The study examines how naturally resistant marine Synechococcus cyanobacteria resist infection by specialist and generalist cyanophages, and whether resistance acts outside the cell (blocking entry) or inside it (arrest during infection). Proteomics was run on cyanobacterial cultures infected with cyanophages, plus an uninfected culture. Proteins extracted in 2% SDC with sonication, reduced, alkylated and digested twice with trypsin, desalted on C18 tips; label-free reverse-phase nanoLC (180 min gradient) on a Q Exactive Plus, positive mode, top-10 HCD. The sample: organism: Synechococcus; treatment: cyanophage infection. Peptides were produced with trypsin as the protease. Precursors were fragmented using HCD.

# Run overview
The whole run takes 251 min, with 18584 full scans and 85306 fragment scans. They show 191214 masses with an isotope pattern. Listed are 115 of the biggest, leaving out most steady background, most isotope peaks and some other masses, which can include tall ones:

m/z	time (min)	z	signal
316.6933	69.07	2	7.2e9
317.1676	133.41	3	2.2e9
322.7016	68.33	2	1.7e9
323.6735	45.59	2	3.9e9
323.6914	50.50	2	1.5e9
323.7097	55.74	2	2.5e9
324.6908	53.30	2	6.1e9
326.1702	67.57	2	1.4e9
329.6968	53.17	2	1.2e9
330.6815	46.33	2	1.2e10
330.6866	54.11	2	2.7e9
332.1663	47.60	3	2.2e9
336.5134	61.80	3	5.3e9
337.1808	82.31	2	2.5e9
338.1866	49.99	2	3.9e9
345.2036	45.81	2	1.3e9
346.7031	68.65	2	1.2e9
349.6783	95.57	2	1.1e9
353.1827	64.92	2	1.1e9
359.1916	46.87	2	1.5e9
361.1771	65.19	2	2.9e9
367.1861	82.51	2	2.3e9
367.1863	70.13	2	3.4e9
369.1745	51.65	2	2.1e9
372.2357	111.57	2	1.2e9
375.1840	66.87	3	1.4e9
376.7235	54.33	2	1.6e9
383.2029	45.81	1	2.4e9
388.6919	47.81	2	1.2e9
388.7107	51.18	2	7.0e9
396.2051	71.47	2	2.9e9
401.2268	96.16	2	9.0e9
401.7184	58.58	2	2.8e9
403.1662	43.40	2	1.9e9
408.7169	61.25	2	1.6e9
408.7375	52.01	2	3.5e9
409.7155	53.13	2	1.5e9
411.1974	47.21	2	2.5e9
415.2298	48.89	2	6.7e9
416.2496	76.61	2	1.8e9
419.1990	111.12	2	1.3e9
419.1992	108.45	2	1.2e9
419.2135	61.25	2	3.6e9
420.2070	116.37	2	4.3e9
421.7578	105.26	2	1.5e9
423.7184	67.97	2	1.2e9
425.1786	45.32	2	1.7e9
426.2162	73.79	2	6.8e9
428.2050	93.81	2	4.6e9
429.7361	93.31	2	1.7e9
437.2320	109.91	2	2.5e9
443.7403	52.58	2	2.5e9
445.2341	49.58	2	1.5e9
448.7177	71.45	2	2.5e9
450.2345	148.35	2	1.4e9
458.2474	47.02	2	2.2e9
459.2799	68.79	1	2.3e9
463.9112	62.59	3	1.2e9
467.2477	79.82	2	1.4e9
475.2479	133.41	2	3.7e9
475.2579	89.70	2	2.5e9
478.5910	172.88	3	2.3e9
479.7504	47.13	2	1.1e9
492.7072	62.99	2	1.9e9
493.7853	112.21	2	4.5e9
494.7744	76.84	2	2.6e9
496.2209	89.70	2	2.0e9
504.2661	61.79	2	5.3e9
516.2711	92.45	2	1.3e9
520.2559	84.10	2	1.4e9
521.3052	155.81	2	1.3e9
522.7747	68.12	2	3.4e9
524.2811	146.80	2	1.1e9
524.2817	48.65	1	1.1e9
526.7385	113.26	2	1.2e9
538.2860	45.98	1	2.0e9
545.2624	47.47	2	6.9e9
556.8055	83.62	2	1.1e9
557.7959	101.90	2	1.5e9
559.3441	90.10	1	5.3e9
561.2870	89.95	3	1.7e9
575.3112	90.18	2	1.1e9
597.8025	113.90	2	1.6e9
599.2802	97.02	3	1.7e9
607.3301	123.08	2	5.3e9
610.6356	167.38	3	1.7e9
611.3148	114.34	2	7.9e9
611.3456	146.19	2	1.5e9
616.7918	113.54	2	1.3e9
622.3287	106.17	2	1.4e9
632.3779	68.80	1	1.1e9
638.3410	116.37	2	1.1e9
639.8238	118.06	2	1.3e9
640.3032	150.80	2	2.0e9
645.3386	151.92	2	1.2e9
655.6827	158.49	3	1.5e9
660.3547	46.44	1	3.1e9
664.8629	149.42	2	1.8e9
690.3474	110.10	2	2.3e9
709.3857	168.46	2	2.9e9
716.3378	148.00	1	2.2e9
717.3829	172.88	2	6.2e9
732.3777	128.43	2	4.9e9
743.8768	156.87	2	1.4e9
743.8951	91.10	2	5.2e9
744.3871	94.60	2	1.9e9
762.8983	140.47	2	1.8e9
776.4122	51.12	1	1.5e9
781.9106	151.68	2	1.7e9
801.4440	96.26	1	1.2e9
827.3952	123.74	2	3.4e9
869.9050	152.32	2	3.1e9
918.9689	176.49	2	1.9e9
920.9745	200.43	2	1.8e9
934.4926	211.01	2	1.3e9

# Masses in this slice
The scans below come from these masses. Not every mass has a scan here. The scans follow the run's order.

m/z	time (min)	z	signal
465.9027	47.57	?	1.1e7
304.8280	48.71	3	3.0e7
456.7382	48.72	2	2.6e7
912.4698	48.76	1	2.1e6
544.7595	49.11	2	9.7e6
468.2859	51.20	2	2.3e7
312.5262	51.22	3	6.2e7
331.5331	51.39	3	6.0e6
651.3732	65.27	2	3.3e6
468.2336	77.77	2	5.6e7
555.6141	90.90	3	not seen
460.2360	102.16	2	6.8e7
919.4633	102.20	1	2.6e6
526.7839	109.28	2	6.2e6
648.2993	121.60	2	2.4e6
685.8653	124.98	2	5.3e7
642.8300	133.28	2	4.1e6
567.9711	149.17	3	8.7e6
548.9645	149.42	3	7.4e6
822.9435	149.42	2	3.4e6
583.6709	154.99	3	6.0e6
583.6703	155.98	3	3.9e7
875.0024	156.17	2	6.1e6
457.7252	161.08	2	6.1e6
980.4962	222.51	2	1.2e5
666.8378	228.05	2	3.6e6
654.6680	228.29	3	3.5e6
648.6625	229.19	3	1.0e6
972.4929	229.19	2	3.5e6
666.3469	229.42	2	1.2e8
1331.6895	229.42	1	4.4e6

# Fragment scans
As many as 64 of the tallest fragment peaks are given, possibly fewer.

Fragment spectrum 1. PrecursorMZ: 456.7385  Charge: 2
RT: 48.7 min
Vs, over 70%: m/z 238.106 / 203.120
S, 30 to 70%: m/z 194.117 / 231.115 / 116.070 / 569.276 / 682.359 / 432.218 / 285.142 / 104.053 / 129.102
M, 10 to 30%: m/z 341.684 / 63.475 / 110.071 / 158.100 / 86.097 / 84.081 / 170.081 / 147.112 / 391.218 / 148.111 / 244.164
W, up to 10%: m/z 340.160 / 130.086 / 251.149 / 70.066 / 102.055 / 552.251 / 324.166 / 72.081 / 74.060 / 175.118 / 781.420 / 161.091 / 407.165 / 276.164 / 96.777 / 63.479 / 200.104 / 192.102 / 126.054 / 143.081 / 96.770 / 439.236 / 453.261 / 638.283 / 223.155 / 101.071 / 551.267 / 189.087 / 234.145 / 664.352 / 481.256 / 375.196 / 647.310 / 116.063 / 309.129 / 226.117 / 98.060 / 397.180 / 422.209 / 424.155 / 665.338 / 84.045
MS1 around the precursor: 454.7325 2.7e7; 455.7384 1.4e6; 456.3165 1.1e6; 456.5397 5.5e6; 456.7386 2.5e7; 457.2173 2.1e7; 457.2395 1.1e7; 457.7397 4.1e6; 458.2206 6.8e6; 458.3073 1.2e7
Best match: MVLHGNNK
How sure: confident
Close rivals: nothing close
Ions assigned:
| m/z | ion |
|---|---|
| 72.08 | imm V |
| 84.08 | imm K-NH3 |
| 86.10 | imm L/I |
| 104.05 | imm M |
| 110.07 | imm H |
| 129.10 | y1-H2O |
| 130.09 | y1-NH3 |
| 147.11 | y1 |
| 203.12 | a2 |
| 223.16 | int(LH-CO) |
| 231.12 | b2 |
| 251.15 | int(LH) |
| 285.14 | y5²⁺ |
| 309.13 | int(HGN) |
| 341.68 | y6²⁺ |
| 375.20 | y3 |
| 391.22 | y7²⁺ |
| 432.22 | y4 |
| 453.26 | a4 |
| 481.26 | b4 |
| 552.25 | y5-NH3 |
| 569.28 | y5 |
| 665.34 | y6-NH3 |
| 682.36 | y6 |

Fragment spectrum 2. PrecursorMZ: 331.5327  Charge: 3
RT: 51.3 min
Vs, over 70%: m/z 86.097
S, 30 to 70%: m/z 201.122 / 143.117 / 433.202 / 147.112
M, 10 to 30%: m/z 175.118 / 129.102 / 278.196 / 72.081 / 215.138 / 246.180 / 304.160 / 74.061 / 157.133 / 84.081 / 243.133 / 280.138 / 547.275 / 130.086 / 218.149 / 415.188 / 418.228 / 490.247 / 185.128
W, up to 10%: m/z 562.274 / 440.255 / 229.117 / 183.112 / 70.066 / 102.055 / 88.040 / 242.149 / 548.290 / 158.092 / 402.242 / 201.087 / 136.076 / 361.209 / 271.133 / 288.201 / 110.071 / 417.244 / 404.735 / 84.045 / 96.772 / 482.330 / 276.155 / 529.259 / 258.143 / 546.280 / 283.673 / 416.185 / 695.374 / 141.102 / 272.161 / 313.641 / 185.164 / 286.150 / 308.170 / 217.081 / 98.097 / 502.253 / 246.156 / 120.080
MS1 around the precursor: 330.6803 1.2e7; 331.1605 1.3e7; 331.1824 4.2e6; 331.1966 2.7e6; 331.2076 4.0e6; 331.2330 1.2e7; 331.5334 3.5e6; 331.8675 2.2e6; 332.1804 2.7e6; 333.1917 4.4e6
Best match: LALEHK[+57.0215]PK
How sure: doubtful
Close rivals: LALEH[+57.0215]KPK, doubtful
Ions assigned, taking the likeliest candidate:
| m/z | ion |
|---|---|
| 70.07 | imm P |
| 74.06 | y1²⁺ |
| 84.05 | imm E-H2O |
| 84.08 | imm K-NH3 |
| 86.10 | imm L/I |
| 102.06 | imm E |
| 110.07 | imm H |
| 129.10 | y1-H2O |
| 130.09 | y1-NH3 |
| 147.11 | y1 |
| 157.13 | a2 |
| 185.13 | b2 |
| 283.67 | y4²⁺ |
| 404.74 | y6²⁺ |
| 440.26 | y7²⁺ |
| 695.37 | y5 |

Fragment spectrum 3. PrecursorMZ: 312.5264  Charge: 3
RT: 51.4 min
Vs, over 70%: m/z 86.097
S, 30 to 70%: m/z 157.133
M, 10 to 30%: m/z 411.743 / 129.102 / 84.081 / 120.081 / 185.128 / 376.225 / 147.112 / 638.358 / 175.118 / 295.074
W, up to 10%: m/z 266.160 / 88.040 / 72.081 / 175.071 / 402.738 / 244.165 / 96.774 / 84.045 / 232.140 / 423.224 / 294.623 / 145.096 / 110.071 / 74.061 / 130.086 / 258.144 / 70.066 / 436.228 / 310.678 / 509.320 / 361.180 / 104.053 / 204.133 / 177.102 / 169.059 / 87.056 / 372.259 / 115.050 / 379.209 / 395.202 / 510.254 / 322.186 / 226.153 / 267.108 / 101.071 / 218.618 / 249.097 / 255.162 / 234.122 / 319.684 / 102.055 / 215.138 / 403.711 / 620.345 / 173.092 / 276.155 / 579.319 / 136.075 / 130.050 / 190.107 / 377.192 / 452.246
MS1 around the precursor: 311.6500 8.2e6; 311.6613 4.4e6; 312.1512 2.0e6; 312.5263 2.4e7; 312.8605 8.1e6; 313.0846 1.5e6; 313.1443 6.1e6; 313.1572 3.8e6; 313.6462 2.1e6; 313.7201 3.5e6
Best match: LALEHKPK
How sure: confident
Close rivals: nothing close
Ions assigned:
| m/z | ion |
|---|---|
| 70.07 | imm P |
| 74.06 | y1²⁺ |
| 84.05 | imm E-H2O |
| 84.08 | imm K-NH3 |
| 86.10 | imm L/I |
| 102.06 | imm E |
| 110.07 | imm H |
| 129.10 | y1-H2O |
| 130.09 | y1-NH3 |
| 147.11 | y1 |
| 157.13 | a2 |
| 185.13 | b2 |
| 226.15 | y2-H2O |
| 244.17 | y2 |
| 249.10 | int(EH-H2O) |
| 255.16 | y4²⁺ |
| 266.16 | int(HK) |
| 267.11 | int(EH) |
| 310.68 | y5-H2O²⁺ |
| 319.68 | y5²⁺ |
| 372.26 | y3 |
| 376.23 | y6²⁺ |
| 377.19 | int(EHK-H2O) |
| 395.20 | int(EHK) |
| 402.74 | y7-H2O²⁺ |
| 411.74 | y7²⁺ |
| 509.32 | y4 |
| 620.35 | y5-H2O |
| 638.36 | y5 |

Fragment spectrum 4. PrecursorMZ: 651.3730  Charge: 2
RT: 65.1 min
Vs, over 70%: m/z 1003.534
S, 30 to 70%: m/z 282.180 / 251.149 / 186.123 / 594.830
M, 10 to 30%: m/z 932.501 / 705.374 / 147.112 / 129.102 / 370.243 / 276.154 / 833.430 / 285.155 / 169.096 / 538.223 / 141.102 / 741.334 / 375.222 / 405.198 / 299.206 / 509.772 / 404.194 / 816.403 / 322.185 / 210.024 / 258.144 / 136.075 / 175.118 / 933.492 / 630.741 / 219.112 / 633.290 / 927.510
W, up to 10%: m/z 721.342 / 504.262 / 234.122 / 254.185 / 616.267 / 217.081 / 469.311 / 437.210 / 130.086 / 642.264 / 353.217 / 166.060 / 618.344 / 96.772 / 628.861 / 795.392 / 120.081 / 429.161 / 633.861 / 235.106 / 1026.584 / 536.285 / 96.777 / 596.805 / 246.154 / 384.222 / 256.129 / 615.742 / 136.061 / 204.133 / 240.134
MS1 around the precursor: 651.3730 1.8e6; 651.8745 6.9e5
Best match: LK[+57.0215]AVQSGSVVEK
How sure: leaning
Close rivals: nothing close
Ions assigned:
| m/z | ion |
|---|---|
| 129.10 | y1-H2O |
| 130.09 | y1-NH3 |
| 147.11 | y1 |
| 258.14 | y2-H2O |
| 276.15 | y2 |
| 282.18 | b2-NH3 |
| 299.21 | b2 |
| 353.22 | b3-NH3 |
| 370.24 | b3 |
| 375.22 | y3 |
| 469.31 | b4 |
| 594.83 | y11²⁺ |
| 618.34 | y6 |
| 705.37 | y7 |
| 816.40 | y8-NH3 |
| 833.43 | y8 |
| 932.50 | y9 |
| 1003.53 | y10 |
| 1026.58 | b10 |

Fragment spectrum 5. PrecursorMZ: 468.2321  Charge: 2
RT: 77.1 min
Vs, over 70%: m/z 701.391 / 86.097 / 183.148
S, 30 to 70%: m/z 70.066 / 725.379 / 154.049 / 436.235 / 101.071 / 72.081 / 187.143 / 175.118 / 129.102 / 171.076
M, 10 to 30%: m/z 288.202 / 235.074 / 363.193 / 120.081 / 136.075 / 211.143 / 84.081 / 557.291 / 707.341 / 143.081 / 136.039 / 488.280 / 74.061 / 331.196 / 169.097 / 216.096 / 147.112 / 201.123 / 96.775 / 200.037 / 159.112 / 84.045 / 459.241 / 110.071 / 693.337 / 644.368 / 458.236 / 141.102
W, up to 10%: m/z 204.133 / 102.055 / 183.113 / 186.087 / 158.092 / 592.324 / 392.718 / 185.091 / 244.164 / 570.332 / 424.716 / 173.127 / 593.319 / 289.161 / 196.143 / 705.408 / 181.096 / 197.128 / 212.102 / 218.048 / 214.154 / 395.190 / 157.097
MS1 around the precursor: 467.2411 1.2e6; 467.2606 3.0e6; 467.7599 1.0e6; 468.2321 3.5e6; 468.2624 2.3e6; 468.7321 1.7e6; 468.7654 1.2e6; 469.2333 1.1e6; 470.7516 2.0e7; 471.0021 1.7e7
Best match: SM[+15.9949]GGVAELR
How sure: confident
Close rivals: nothing close
Ions assigned:
| m/z | ion |
|---|---|
| 72.08 | imm V |
| 84.05 | imm E-H2O |
| 86.10 | imm L/I |
| 102.06 | imm E |
| 158.09 | y1-NH3 |
| 171.08 | b2-CH4SO |
| 175.12 | y1 |
| 235.07 | b2 |
| 288.20 | y2 |
| 392.72 | y8-CH4SO²⁺ |
| 424.72 | y8²⁺ |
| 436.24 | parent-CH4SO²⁺ |
| 488.28 | y4 |
| 644.37 | y6 |
| 701.39 | y7 |

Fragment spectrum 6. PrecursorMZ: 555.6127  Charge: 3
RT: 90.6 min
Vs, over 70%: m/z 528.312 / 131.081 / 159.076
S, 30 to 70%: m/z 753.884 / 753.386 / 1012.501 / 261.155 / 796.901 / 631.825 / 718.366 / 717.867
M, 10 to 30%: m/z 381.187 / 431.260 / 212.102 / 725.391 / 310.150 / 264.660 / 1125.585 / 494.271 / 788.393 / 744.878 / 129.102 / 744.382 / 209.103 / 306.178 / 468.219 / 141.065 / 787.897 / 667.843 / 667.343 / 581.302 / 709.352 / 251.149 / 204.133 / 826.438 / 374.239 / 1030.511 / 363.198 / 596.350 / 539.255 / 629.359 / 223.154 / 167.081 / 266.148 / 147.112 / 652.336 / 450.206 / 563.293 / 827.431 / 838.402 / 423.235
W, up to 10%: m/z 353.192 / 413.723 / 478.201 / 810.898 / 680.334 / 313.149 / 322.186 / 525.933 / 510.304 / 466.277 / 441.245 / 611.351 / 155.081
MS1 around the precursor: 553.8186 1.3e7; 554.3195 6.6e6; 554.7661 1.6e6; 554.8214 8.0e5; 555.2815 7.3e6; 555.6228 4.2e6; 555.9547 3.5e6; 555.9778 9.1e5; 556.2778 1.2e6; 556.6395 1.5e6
Best match: no confident match

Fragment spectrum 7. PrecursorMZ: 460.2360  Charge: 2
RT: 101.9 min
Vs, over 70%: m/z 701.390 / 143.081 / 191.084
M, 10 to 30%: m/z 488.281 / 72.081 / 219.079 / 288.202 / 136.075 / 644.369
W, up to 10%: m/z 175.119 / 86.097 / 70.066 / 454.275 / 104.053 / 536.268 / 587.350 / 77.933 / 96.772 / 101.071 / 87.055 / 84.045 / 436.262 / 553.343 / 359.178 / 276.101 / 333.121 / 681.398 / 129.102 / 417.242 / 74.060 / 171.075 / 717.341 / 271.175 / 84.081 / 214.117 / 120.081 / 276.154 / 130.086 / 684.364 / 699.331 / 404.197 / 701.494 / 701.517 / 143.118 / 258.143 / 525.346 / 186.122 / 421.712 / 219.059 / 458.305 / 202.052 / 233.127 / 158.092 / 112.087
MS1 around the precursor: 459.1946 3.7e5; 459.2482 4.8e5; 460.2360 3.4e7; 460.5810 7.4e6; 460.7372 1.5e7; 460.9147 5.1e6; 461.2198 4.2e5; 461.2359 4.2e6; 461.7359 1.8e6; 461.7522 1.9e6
Against scan 5, this peptide measures about 15.99 Da lighter. Recurring here: scan 5's y1, y2, y4, y6 and y7. Shifted by that mass: scan 5's b2 to 219.08.
Best match: SMGGVAELR
How sure: confident
Close rivals: nothing close
Ions assigned:
| m/z | ion |
|---|---|
| 72.08 | imm V |
| 84.05 | imm E-H2O |
| 86.10 | imm L/I |
| 104.05 | imm M |
| 112.09 | imm R-NH3 |
| 158.09 | y1-NH3 |
| 175.12 | y1 |
| 191.08 | a2 |
| 214.12 | int(GGV) |
| 219.08 | b2 |
| 271.18 | y2-NH3 |
| 276.10 | b3 |
| 288.20 | y2 |
| 333.12 | b4 |
| 417.24 | y3 |
| 488.28 | y4 |
| 587.35 | y5 |
| 644.37 | y6 |
| 684.36 | y7-NH3 |
| 701.39 | y7 |
Apparently also in the isolation window: RPVTVQYPYEK, 3+, precursor 460.58. Ions: y2 276.15, b4 454.28, y4 536.27, b5 553.34, b6 681.40, y5 699.33

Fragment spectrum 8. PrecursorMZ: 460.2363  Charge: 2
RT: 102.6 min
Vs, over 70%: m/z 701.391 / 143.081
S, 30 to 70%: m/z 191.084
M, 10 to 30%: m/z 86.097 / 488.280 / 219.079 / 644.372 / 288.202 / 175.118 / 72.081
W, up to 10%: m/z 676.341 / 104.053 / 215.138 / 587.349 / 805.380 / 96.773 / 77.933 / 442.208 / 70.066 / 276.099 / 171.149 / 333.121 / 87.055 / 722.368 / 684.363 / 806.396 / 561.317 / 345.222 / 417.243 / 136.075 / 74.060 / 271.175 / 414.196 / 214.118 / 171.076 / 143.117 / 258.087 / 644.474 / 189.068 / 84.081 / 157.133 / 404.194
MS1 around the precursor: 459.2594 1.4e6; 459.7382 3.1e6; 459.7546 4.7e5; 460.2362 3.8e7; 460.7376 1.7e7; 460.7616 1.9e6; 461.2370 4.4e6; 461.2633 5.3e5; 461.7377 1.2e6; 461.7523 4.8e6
Same precursor as scan 7. Shared peaks include that scan's b4, y1, y2, y3, y4, y5, y6 and y7.
Best match: SMGGVAELR
How sure: confident
Close rivals: nothing close
Ions assigned:
| m/z | ion |
|---|---|
| 72.08 | imm V |
| 86.10 | imm L/I |
| 104.05 | imm M |
| 175.12 | y1 |
| 189.07 | int(MG) |
| 191.08 | a2 |
| 214.12 | int(GGV) |
| 219.08 | b2 |
| 258.09 | b3-H2O |
| 271.18 | y2-NH3 |
| 276.10 | b3 |
| 288.20 | y2 |
| 333.12 | b4 |
| 417.24 | y3 |
| 488.28 | y4 |
| 587.35 | y5 |
| 644.37 | y6 |
| 684.36 | y7-NH3 |
| 701.39 | y7 |

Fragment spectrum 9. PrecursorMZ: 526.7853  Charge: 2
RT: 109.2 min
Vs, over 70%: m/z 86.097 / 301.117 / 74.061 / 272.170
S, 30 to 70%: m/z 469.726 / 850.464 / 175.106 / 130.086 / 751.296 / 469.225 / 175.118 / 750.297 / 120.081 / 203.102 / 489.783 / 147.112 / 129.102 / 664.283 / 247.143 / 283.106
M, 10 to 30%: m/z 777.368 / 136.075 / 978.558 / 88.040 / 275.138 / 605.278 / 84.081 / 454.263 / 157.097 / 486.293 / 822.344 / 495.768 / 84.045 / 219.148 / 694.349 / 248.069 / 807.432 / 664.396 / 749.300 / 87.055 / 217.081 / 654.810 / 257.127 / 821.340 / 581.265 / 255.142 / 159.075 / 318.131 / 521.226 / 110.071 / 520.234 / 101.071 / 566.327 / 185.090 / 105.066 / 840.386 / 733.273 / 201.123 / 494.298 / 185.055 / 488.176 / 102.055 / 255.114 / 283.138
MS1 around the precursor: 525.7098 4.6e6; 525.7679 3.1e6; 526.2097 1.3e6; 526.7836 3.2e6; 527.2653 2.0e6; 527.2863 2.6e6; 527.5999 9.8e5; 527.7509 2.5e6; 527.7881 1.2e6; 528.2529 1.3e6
Best match: TTGEAVAYLK
How sure: fairly confident
Close rivals: nothing close
Ions assigned:
| m/z | ion |
|---|---|
| 74.06 | a1 |
| 84.05 | imm E-H2O |
| 84.08 | imm K-NH3 |
| 86.10 | imm L/I |
| 102.06 | imm E |
| 129.10 | y1-H2O |
| 130.09 | y1-NH3 |
| 136.08 | imm Y |
| 147.11 | y1 |
| 175.11 | a2 |
| 185.09 | b2-H2O |
| 203.10 | b2 |
| 494.30 | y4 |
| 664.40 | y6 |
| 850.46 | y8 |

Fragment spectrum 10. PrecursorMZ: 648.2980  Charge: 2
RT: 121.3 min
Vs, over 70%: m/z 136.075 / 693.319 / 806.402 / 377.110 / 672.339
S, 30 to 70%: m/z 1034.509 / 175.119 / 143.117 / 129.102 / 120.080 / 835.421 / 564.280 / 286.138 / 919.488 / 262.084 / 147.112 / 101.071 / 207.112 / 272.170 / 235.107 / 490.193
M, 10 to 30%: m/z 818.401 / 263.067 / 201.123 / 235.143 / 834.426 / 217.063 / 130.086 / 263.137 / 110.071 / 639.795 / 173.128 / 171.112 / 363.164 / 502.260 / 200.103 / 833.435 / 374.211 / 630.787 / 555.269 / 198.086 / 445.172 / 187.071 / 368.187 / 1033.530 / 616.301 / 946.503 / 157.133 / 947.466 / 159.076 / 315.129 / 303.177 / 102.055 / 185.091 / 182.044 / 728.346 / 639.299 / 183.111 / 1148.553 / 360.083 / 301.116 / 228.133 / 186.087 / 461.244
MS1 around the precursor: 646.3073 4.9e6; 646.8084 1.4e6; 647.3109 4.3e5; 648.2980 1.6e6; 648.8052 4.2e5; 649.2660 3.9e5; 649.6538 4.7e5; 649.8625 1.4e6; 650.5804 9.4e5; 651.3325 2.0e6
Best match: M[+15.9949]NDLIEGC[+57.0215]SLK
How sure: confident
Close rivals: nothing close
Ions assigned:
| m/z | ion |
|---|---|
| 102.06 | imm E |
| 129.10 | y1-H2O |
| 130.09 | y1-NH3 |
| 147.11 | y1 |
| 198.09 | b2-CH4SO |
| 262.08 | b2 |
| 360.08 | b3-NH3 |
| 377.11 | b3 |
| 490.19 | b4 |
| 564.28 | y5 |
| 616.30 | parent-CH4SO²⁺ |
| 639.30 | parent-H2O²⁺ |
| 639.80 | parent-H2O²⁺ 13C |
| 693.32 | y6 |
| 806.40 | y7 |
| 919.49 | y8 |
| 1034.51 | y9 |
| 1148.55 | y10 |

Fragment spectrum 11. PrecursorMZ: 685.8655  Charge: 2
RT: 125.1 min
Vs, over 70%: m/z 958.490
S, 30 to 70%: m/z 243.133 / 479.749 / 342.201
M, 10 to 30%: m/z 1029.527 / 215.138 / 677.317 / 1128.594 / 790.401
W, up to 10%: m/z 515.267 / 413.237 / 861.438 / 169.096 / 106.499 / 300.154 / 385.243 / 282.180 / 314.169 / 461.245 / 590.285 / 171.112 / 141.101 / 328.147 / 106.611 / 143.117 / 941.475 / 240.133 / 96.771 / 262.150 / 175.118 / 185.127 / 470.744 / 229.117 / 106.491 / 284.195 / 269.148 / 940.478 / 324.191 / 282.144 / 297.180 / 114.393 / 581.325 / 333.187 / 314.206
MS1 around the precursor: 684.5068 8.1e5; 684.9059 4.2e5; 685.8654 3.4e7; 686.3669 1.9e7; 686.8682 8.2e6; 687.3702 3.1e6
Best match: unidentified

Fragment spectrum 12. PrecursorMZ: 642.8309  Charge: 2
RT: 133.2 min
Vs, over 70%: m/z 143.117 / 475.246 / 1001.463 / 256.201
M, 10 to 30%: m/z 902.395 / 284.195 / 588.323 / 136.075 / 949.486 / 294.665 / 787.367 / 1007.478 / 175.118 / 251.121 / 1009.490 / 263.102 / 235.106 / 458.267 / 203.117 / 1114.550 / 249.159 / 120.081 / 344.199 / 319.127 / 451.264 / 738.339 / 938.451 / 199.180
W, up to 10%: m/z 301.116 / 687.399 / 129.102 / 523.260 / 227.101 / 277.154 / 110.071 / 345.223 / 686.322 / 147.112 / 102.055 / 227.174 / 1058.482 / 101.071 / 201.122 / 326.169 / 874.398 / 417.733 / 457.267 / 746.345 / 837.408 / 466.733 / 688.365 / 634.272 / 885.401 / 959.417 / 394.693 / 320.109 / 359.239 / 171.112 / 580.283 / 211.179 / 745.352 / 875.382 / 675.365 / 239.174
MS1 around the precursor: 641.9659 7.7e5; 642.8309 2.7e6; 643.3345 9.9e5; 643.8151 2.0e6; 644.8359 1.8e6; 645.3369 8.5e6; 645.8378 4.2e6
Best match: [+57.0215]-IIVDTYGGYAR
How sure: leaning
Close rivals: nothing close
Ions assigned:
| m/z | ion |
|---|---|
| 136.08 | imm Y |
| 143.12 | a1 |
| 171.11 | b1 |
| 175.12 | y1 |
| 235.11 | int(YA) |
| 256.20 | a2 |
| 284.20 | b2 |
| 523.26 | y5 |
| 686.32 | y6 |
| 787.37 | y7 |
| 902.40 | y8 |
| 1001.46 | y9 |
| 1114.55 | y10 |

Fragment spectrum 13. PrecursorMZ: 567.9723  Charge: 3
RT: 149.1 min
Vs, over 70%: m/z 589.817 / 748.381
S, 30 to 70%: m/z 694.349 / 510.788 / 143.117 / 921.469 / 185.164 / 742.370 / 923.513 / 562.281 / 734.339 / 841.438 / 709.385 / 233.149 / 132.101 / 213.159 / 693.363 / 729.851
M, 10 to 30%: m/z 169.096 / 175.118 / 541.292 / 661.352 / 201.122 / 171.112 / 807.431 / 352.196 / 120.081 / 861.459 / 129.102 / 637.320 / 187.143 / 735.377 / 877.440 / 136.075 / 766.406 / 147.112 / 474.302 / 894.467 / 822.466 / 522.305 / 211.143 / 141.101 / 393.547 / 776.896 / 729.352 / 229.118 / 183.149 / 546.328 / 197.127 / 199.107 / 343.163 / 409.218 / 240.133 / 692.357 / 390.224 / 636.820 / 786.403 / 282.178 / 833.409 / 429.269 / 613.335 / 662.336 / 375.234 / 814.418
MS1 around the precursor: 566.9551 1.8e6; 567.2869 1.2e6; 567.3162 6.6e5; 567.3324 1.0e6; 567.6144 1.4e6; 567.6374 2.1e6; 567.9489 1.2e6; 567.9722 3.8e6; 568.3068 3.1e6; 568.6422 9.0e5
Best match: AK[+57.0215]ADGLEVLSVADASAK
How sure: doubtful
Close rivals: [+57.0215]-AKADGLEVLSVADASAK, doubtful
Ions assigned, taking the likeliest candidate:
| m/z | ion |
|---|---|
| 120.08 | b2-H2O²⁺ |
| 129.10 | y1-H2O |
| 147.11 | y1 |
| 201.12 | y2-NH3 |
| 240.13 | b2-NH3 |
| 562.28 | y6 |
| 661.35 | y7 |
| 742.37 | b7 |
| 748.38 | y8 |
| 841.44 | b8 |
| 861.46 | y9 |

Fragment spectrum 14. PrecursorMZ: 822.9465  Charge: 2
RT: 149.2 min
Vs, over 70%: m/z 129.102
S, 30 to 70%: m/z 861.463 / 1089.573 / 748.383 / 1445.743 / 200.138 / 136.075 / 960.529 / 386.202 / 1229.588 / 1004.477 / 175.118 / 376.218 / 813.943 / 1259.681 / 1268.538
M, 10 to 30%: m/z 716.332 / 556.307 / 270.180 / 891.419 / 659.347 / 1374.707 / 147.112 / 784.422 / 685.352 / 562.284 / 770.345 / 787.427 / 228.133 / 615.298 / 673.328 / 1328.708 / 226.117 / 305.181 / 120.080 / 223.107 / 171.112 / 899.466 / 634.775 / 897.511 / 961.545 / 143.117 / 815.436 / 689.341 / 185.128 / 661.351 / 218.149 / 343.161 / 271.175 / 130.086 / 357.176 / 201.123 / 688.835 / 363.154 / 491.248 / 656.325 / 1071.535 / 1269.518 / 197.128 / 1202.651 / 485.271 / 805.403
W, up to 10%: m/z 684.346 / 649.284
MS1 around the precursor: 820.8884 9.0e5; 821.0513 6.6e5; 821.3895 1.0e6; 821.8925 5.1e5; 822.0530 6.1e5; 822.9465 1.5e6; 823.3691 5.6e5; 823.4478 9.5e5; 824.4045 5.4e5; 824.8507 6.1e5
Best match: AKADGLEVLSVADASAK
How sure: fairly confident
Close rivals: nothing close
Ions assigned:
| m/z | ion |
|---|---|
| 129.10 | y1-H2O |
| 130.09 | y1-NH3 |
| 143.12 | int(GL-CO) |
| 147.11 | y1 |
| 171.11 | int(GL) |
| 200.14 | b2 |
| 201.12 | y2-NH3 |
| 218.15 | y2 |
| 271.18 | b3 |
| 305.18 | y3 |
| 357.18 | int(ADGL) |
| 376.22 | y4 |
| 386.20 | b4 |
| 491.25 | y5 |
| 556.31 | b6 |
| 562.28 | y6 |
| 661.35 | y7 |
| 685.35 | b7 |
| 748.38 | y8 |
| 784.42 | b8 |
| 787.43 | y16²⁺ |
| 813.94 | parent-H2O²⁺ |
| 861.46 | y9 |
| 897.51 | b9 |
| 960.53 | y10 |
| 1089.57 | y11 |
| 1202.65 | y12 |
| 1259.68 | y13 |
| 1374.71 | y14 |
| 1445.74 | y15 |

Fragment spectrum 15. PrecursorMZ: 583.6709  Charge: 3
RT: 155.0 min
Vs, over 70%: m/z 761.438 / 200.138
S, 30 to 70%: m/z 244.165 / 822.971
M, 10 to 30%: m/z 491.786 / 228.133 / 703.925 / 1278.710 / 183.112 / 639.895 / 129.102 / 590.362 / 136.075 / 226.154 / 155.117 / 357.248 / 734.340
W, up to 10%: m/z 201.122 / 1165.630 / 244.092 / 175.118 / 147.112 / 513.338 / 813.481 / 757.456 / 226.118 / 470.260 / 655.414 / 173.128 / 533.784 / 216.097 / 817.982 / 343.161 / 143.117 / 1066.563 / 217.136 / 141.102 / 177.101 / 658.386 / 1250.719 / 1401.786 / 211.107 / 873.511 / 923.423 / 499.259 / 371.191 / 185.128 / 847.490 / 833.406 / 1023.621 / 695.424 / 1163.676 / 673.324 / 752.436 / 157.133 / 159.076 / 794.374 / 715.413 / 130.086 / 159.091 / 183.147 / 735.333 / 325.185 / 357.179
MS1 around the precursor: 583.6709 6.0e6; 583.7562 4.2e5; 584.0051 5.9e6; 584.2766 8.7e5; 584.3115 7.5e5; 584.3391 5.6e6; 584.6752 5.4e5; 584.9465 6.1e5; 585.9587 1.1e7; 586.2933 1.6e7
Best match: NLDQVRPISAAAGVLPK
How sure: confident
Close rivals: nothing close
Ions assigned:
| m/z | ion |
|---|---|
| 129.10 | y1-H2O |
| 130.09 | y1-NH3 |
| 147.11 | y1 |
| 159.08 | int(SA) |
| 173.13 | int(IS-CO) |
| 183.11 | int(IS-H2O) |
| 200.14 | a2 |
| 201.12 | int(IS) |
| 211.11 | b2-NH3 |
| 216.10 | int(DQ-CO) |
| 226.15 | y2-H2O |
| 228.13 | b2 |
| 244.09 | int(DQ) |
| 244.17 | y2 |
| 343.16 | b3 |
| 357.18 | int(LDQ) |
| 357.25 | y3 |
| 499.26 | int(DQVR) |
| 513.34 | y5 |
| 590.36 | y12²⁺ |
| 639.90 | y13²⁺ |
| 655.41 | y7 |
| 703.93 | y14²⁺ |
| 752.44 | y15-H2O²⁺ |
| 761.44 | y15²⁺ |
| 813.48 | y9 |
| 817.98 | y16²⁺ |
| 1023.62 | y11 |
| 1165.63 | b11 |

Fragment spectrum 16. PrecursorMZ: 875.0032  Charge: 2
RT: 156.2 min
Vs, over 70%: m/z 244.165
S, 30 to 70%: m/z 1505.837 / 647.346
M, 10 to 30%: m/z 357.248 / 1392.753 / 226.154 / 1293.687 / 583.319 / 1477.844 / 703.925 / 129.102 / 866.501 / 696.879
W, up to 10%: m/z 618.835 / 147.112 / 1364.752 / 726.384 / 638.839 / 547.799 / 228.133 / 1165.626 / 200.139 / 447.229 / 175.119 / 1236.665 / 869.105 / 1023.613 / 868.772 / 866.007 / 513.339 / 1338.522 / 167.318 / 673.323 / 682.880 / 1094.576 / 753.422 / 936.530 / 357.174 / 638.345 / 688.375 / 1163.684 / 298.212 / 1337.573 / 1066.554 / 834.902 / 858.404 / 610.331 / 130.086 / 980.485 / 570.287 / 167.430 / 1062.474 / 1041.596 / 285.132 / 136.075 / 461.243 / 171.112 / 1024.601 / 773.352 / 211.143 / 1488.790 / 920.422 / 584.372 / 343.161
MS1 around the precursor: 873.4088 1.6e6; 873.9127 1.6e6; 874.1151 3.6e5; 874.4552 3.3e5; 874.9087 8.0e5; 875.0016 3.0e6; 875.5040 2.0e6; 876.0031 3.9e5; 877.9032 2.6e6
Same neutral mass as scan 15, in a different charge state. Shared peaks include that scan's b3, b11, y1, y2, y3, y5, y11 and y14²⁺.
Best match: NLDQVRPISAAAGVLPK
How sure: confident
Close rivals: nothing close
Ions assigned:
| m/z | ion |
|---|---|
| 129.10 | y1-H2O |
| 130.09 | y1-NH3 |
| 147.11 | y1 |
| 200.14 | a2 |
| 211.14 | int(PI) |
| 226.15 | y2-H2O |
| 228.13 | b2 |
| 244.17 | y2 |
| 343.16 | b3 |
| 357.17 | int(LDQ) |
| 357.25 | y3 |
| 513.34 | y5 |
| 547.80 | b10²⁺ |
| 570.29 | b5 |
| 583.32 | b11²⁺ |
| 584.37 | y6 |
| 618.84 | b12²⁺ |
| 638.35 | b13-H2O²⁺ |
| 638.84 | b13-NH3²⁺ |
| 647.35 | b13²⁺ |
| 696.88 | b14²⁺ |
| 703.93 | y14²⁺ |
| 726.38 | b6 |
| 753.42 | b15²⁺ |
| 936.53 | b8 |
| 1023.61 | y11 |
| 1165.63 | b11 |
| 1236.67 | b12 |
| 1293.69 | b13 |
| 1364.75 | a14 |
| 1392.75 | b14 |
| 1477.84 | a15 |
| 1505.84 | b15 |

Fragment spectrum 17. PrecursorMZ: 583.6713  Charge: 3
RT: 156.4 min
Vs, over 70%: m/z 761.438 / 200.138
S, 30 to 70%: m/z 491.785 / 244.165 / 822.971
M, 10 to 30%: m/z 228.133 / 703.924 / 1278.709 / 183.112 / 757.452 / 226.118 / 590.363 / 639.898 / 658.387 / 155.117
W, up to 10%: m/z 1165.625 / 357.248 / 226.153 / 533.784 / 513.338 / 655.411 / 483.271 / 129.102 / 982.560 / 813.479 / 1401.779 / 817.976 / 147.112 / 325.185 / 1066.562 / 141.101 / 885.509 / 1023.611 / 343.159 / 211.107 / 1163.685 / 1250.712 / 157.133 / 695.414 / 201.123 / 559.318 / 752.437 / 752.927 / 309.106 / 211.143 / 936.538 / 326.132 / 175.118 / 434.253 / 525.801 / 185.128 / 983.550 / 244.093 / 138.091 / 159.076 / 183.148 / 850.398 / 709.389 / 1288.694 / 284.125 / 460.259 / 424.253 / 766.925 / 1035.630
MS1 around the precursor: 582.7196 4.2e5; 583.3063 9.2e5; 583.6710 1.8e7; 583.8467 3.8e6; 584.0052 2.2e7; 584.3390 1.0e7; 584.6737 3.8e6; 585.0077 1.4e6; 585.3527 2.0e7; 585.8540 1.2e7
Same neutral mass as scan 16, in a different charge state and at about the same time. Recurring here: that scan's b3, b11, y1, y2, y3, y5, y11 and y14²⁺.
Best match: NLDQVRPISAAAGVLPK
How sure: confident
Close rivals: nothing close
Ions assigned:
| m/z | ion |
|---|---|
| 129.10 | y1-H2O |
| 147.11 | y1 |
| 159.08 | int(SA) |
| 183.11 | int(IS-H2O) |
| 183.15 | int(PI-CO) |
| 200.14 | a2 |
| 201.12 | int(IS) |
| 211.11 | b2-NH3 |
| 211.14 | int(PI) |
| 226.15 | y2-H2O |
| 228.13 | b2 |
| 244.09 | int(DQ) |
| 244.17 | y2 |
| 326.13 | b3-NH3 |
| 343.16 | b3 |
| 357.25 | y3 |
| 513.34 | y5 |
| 590.36 | y12²⁺ |
| 639.90 | y13²⁺ |
| 655.41 | y7 |
| 695.41 | y14-NH3²⁺ |
| 703.92 | y14²⁺ |
| 752.44 | y15-H2O²⁺ |
| 752.93 | y15-NH3²⁺ |
| 761.44 | y15²⁺ |
| 813.48 | y9 |
| 817.98 | y16²⁺ |
| 1023.61 | y11 |
| 1165.63 | b11 |

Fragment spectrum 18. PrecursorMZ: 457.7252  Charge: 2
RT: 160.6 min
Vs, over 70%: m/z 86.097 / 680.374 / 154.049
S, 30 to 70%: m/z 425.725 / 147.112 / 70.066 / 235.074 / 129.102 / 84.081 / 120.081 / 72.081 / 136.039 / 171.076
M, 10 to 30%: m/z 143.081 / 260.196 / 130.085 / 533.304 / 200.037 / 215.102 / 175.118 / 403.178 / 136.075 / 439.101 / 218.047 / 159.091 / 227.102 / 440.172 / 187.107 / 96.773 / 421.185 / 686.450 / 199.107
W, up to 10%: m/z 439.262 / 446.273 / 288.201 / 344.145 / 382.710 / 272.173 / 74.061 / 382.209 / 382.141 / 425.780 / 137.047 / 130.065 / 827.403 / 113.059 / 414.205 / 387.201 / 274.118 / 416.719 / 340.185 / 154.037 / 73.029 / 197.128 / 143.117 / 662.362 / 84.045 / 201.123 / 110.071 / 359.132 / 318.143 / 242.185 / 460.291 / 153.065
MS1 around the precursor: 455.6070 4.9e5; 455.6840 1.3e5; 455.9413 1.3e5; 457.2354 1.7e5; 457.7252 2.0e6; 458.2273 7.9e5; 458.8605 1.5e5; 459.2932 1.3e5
Best match: SM[+15.9949]FSWLK
How sure: confident
Close rivals: nothing close
Ions assigned:
| m/z | ion |
|---|---|
| 84.08 | imm K-NH3 |
| 86.10 | imm L/I |
| 120.08 | imm F |
| 129.10 | y1-H2O |
| 130.09 | y1-NH3 |
| 147.11 | y1 |
| 159.09 | imm W |
| 171.08 | b2-CH4SO |
| 235.07 | b2 |
| 242.19 | y2-H2O |
| 260.20 | y2 |
| 318.14 | b3-CH4SO |
| 382.14 | b3 |
| 382.21 | y6-CH4SO²⁺ |
| 387.20 | int(SWL) |
| 414.21 | y6²⁺ |
| 421.19 | int(FSW) |
| 425.73 | parent-CH4SO²⁺ |
| 446.27 | y3 |
| 533.30 | y4 |
| 662.36 | y5-H2O |
| 680.37 | y5 |
| 827.40 | y6 |

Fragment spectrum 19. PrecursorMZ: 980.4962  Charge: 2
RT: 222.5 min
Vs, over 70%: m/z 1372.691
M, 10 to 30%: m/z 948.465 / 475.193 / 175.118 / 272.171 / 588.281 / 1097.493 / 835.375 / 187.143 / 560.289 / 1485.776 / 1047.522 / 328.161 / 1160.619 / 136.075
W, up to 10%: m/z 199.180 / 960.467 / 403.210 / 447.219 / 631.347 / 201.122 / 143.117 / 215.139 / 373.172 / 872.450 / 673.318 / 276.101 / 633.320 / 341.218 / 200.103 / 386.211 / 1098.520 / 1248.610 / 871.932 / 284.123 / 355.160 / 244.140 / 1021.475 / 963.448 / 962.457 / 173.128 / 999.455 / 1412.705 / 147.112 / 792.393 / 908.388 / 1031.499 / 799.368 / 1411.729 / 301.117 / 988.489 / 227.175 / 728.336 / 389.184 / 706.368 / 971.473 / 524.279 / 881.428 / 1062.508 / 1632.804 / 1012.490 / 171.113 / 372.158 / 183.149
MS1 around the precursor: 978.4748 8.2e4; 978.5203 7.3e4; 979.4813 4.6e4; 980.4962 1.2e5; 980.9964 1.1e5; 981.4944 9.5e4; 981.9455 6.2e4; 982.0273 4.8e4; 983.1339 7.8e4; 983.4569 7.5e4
Best match: AQQM[+15.9949]LPDVVITDVMMPR
How sure: fairly confident
Close rivals: nothing close
Ions assigned:
| m/z | ion |
|---|---|
| 175.12 | y1 |
| 200.10 | b2 |
| 272.17 | y2 |
| 328.16 | b3 |
| 389.18 | int(QM[+15.9949]L) |
| 403.21 | y3 |
| 475.19 | b4 |
| 524.28 | b5-CH4SO |
| 560.29 | a5 |
| 588.28 | b5 |
| 633.32 | y5 |
| 871.93 | y15-H2O²⁺ |
| 971.47 | parent-H2O²⁺ |
| 1160.62 | y10 |
| 1372.69 | y12 |
| 1485.78 | y13 |
| 1632.80 | y14 |

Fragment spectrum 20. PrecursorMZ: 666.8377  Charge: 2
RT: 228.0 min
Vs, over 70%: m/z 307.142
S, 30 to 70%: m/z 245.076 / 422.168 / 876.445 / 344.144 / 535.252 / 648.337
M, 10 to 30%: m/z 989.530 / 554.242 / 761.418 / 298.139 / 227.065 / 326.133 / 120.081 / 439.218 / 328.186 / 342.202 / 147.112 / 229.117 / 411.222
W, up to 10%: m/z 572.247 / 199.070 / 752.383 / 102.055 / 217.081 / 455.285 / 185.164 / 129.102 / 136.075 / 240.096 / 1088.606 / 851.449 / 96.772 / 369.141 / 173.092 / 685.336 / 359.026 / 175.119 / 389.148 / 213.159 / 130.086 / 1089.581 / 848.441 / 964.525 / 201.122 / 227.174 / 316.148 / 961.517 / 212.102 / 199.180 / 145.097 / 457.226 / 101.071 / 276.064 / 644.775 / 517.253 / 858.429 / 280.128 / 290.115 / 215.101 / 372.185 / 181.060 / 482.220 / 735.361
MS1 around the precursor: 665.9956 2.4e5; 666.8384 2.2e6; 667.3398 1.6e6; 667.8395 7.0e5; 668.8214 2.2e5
Best match: EDVLDILLN[+0.9840]C[+57.0215]K
How sure: confident
Close rivals: nothing close
Ions assigned:
| m/z | ion |
|---|---|
| 102.06 | a1 |
| 129.10 | y1-H2O |
| 130.09 | y1-NH3 |
| 147.11 | y1 |
| 185.16 | int(VL-CO) |
| 199.18 | int(IL-CO) |
| 201.12 | int(LD-CO) |
| 213.16 | int(VL) |
| 215.10 | int(DV) |
| 217.08 | a2 |
| 227.07 | b2-H2O |
| 227.17 | int(IL) |
| 229.12 | int(LD) |
| 245.08 | b2 |
| 276.06 | int(N[+0.9840]C[+57.0215]) |
| 290.12 | y2-NH3 |
| 307.14 | y2 |
| 316.15 | a3 |
| 326.13 | b3-H2O |
| 328.19 | int(DVL) |
| 342.20 | int(LDI) |
| 344.14 | b3 |
| 389.15 | int(LN[+0.9840]C[+57.0215]) |
| 422.17 | y3 |
| 439.22 | b4-H2O |
| 455.29 | int(LDIL) |
| 457.23 | b4 |
| 535.25 | y4 |
| 554.24 | b5-H2O |
| 648.34 | y5 |
| 685.34 | b6 |
| 761.42 | y6 |
| 858.43 | y7-H2O |
| 876.45 | y7 |
| 989.53 | y8 |
| 1088.61 | y9 |

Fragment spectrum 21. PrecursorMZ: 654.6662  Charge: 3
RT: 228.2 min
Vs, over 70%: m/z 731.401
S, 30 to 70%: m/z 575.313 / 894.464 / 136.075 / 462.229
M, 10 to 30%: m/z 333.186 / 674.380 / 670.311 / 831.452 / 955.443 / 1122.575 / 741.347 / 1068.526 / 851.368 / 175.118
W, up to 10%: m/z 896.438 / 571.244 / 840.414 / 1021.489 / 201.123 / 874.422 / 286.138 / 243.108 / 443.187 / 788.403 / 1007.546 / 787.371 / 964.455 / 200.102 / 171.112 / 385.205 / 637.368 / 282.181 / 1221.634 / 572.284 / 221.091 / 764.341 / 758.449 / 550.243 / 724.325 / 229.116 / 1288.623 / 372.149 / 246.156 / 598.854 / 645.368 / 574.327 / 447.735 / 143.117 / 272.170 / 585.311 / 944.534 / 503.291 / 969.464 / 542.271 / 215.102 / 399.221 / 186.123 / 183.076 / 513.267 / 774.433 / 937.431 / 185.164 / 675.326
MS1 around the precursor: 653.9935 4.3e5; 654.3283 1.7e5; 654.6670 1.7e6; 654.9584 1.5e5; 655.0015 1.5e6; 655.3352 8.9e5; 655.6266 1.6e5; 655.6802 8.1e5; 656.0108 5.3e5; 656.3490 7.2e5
Best match: AQQMLPDVVITDVM[+15.9949]MPR at M+2
How sure: doubtful
Close rivals: AQQMLPDVVITDVMM[+15.9949]PR at M+2, doubtful
Ions assigned, taking the likeliest candidate:
| m/z | ion |
|---|---|
| 175.12 | y1 |
| 183.08 | b2-NH3 |
| 200.10 | b2 |
| 272.17 | y2 |
| 550.24 | y4 |
| 572.28 | b5 |
| 764.34 | y6 |

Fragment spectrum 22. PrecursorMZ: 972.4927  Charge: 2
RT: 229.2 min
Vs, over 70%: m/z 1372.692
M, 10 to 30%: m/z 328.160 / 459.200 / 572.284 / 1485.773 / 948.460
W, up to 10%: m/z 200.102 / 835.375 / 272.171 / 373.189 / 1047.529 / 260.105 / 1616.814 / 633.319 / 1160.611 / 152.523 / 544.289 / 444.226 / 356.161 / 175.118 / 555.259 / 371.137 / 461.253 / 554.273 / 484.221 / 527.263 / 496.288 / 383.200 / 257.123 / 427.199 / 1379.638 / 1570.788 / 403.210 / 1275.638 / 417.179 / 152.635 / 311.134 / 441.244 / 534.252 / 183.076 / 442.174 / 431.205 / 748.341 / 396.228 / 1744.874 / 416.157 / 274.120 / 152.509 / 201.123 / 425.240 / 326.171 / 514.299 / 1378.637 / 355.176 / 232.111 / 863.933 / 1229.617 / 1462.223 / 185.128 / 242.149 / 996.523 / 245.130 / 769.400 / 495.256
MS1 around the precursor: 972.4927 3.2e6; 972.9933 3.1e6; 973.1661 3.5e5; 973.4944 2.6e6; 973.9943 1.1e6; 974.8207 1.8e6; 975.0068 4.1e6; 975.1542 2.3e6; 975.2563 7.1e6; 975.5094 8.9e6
Relative to scan 19, the neutral mass is about 16.01 Da lighter. Shared peaks include that scan's b3, y1, y2, y3, y5, y10, y12 and y13. Shifted by that mass: that scan's b5 to 572.28, y14 to 1616.81.
Best match: AQQMLPDVVITDVMMPR
How sure: fairly confident
Close rivals: AQQMLPDVIVTDVMMPR, doubtful
Ions assigned, taking the likeliest candidate:
| m/z | ion |
|---|---|
| 175.12 | y1 |
| 183.08 | b2-NH3 |
| 200.10 | b2 |
| 232.11 | int(QM-CO) |
| 245.13 | int(ML) |
| 257.12 | int(QQ) |
| 260.11 | int(QM) |
| 272.17 | y2 |
| 311.13 | b3-NH3 |
| 326.17 | int(LPD) |
| 328.16 | b3 |
| 373.19 | int(QML) |
| 403.21 | y3 |
| 425.24 | int(LPDV) |
| 431.21 | a4 |
| 442.17 | b4-NH3 |
| 459.20 | b4 |
| 534.25 | y4 |
| 544.29 | a5 |
| 554.27 | b5-H2O |
| 555.26 | b5-NH3 |
| 572.28 | b5 |
| 633.32 | y5 |
| 748.34 | y6 |
| 863.93 | y15-H2O²⁺ |
| 1160.61 | y10 |
| 1275.64 | y11 |
| 1372.69 | y12 |
| 1485.77 | y13 |
| 1616.81 | y14 |
| 1744.87 | y15 |

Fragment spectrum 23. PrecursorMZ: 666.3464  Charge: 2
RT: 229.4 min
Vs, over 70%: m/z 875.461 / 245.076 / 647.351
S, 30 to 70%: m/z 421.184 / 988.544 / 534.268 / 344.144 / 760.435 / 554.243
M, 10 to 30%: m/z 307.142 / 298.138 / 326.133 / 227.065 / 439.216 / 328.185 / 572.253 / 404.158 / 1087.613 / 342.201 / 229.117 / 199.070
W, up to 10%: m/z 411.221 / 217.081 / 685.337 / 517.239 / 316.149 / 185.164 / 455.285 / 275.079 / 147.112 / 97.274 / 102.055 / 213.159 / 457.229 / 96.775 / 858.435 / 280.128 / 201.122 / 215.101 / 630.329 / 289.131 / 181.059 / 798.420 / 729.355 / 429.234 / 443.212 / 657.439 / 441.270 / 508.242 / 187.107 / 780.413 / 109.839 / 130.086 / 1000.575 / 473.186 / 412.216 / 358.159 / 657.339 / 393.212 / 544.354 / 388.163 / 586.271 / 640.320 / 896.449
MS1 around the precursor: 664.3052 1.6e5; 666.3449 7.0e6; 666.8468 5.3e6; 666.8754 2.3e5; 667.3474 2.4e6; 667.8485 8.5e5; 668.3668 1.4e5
Against scan 20, this peptide measures about 0.98 Da lighter. Recurring here: scan 20's b2, b3, b4, b6, y1 and y2. Moved by the same mass: that scan's y3 to 421.18, y4 to 534.27, y5 to 647.35, y6 to 760.44, y7 to 875.46.
Best match: EDVLDILLNC[+57.0215]K
How sure: confident
Close rivals: nothing close
Ions assigned:
| m/z | ion |
|---|---|
| 102.06 | a1 |
| 130.09 | y1-NH3 |
| 147.11 | y1 |
| 185.16 | int(VL-CO) |
| 187.11 | int(DV-CO) |
| 201.12 | int(LD-CO) |
| 213.16 | int(VL) |
| 215.10 | int(DV) |
| 217.08 | a2 |
| 227.07 | b2-H2O |
| 229.12 | int(LD) |
| 245.08 | b2 |
| 275.08 | int(NC[+57.0215]) |
| 289.13 | y2-H2O |
| 307.14 | y2 |
| 316.15 | a3 |
| 326.13 | b3-H2O |
| 328.19 | int(DVL) |
| 342.20 | int(LDI) |
| 344.14 | b3 |
| 388.16 | int(LNC[+57.0215]) |
| 404.16 | y3-NH3 |
| 421.18 | y3 |
| 429.23 | a4 |
| 439.22 | b4-H2O |
| 441.27 | int(VLDI) |
| 443.21 | int(DVLD) |
| 455.29 | int(LDIL) |
| 457.23 | b4 |
| 517.24 | y4-NH3 |
| 534.27 | y4 |
| 554.24 | b5-H2O |
| 572.25 | b5 |
| 630.33 | y5-NH3 |
| 647.35 | y5 |
| 657.34 | parent-H2O²⁺ |
| 685.34 | b6 |
| 760.44 | y6 |
| 780.41 | b7-H2O |
| 798.42 | b7 |
| 858.44 | y7-NH3 |
| 875.46 | y7 |
| 988.54 | y8 |
| 1087.61 | y9 |

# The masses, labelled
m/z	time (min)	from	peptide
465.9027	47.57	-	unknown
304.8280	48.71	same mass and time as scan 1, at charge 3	MVLHGNNK
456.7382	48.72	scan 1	MVLHGNNK
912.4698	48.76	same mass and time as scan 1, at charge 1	MVLHGNNK
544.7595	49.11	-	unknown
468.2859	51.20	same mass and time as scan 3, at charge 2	LALEHKPK
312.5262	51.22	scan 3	LALEHKPK
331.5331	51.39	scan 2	LALEHK[+57.0215]PK (only a guess)
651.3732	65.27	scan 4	LK[+57.0215]AVQSGSVVEK (uncertain)
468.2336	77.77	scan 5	SM[+15.9949]GGVAELR
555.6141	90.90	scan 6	unknown
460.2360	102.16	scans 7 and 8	SMGGVAELR
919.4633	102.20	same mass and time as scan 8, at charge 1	SMGGVAELR
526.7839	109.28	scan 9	TTGEAVAYLK
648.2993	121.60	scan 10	M[+15.9949]NDLIEGC[+57.0215]SLK
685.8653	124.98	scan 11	unknown
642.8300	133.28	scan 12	[+57.0215]-IIVDTYGGYAR (uncertain)
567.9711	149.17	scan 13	AK[+57.0215]ADGLEVLSVADASAK (only a guess)
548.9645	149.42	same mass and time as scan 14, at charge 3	AKADGLEVLSVADASAK
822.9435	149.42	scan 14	AKADGLEVLSVADASAK
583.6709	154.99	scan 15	NLDQVRPISAAAGVLPK
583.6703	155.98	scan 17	NLDQVRPISAAAGVLPK
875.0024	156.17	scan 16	NLDQVRPISAAAGVLPK
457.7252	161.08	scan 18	SM[+15.9949]FSWLK
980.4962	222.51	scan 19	AQQM[+15.9949]LPDVVITDVMMPR
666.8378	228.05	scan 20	EDVLDILLN[+0.9840]C[+57.0215]K
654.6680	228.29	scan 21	AQQMLPDVVITDVM[+15.9949]MPR at M+2 (only a guess)
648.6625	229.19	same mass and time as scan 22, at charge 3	AQQMLPDVVITDVMMPR
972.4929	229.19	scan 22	AQQMLPDVVITDVMMPR
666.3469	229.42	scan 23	EDVLDILLNC[+57.0215]K
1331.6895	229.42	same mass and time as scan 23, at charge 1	EDVLDILLNC[+57.0215]K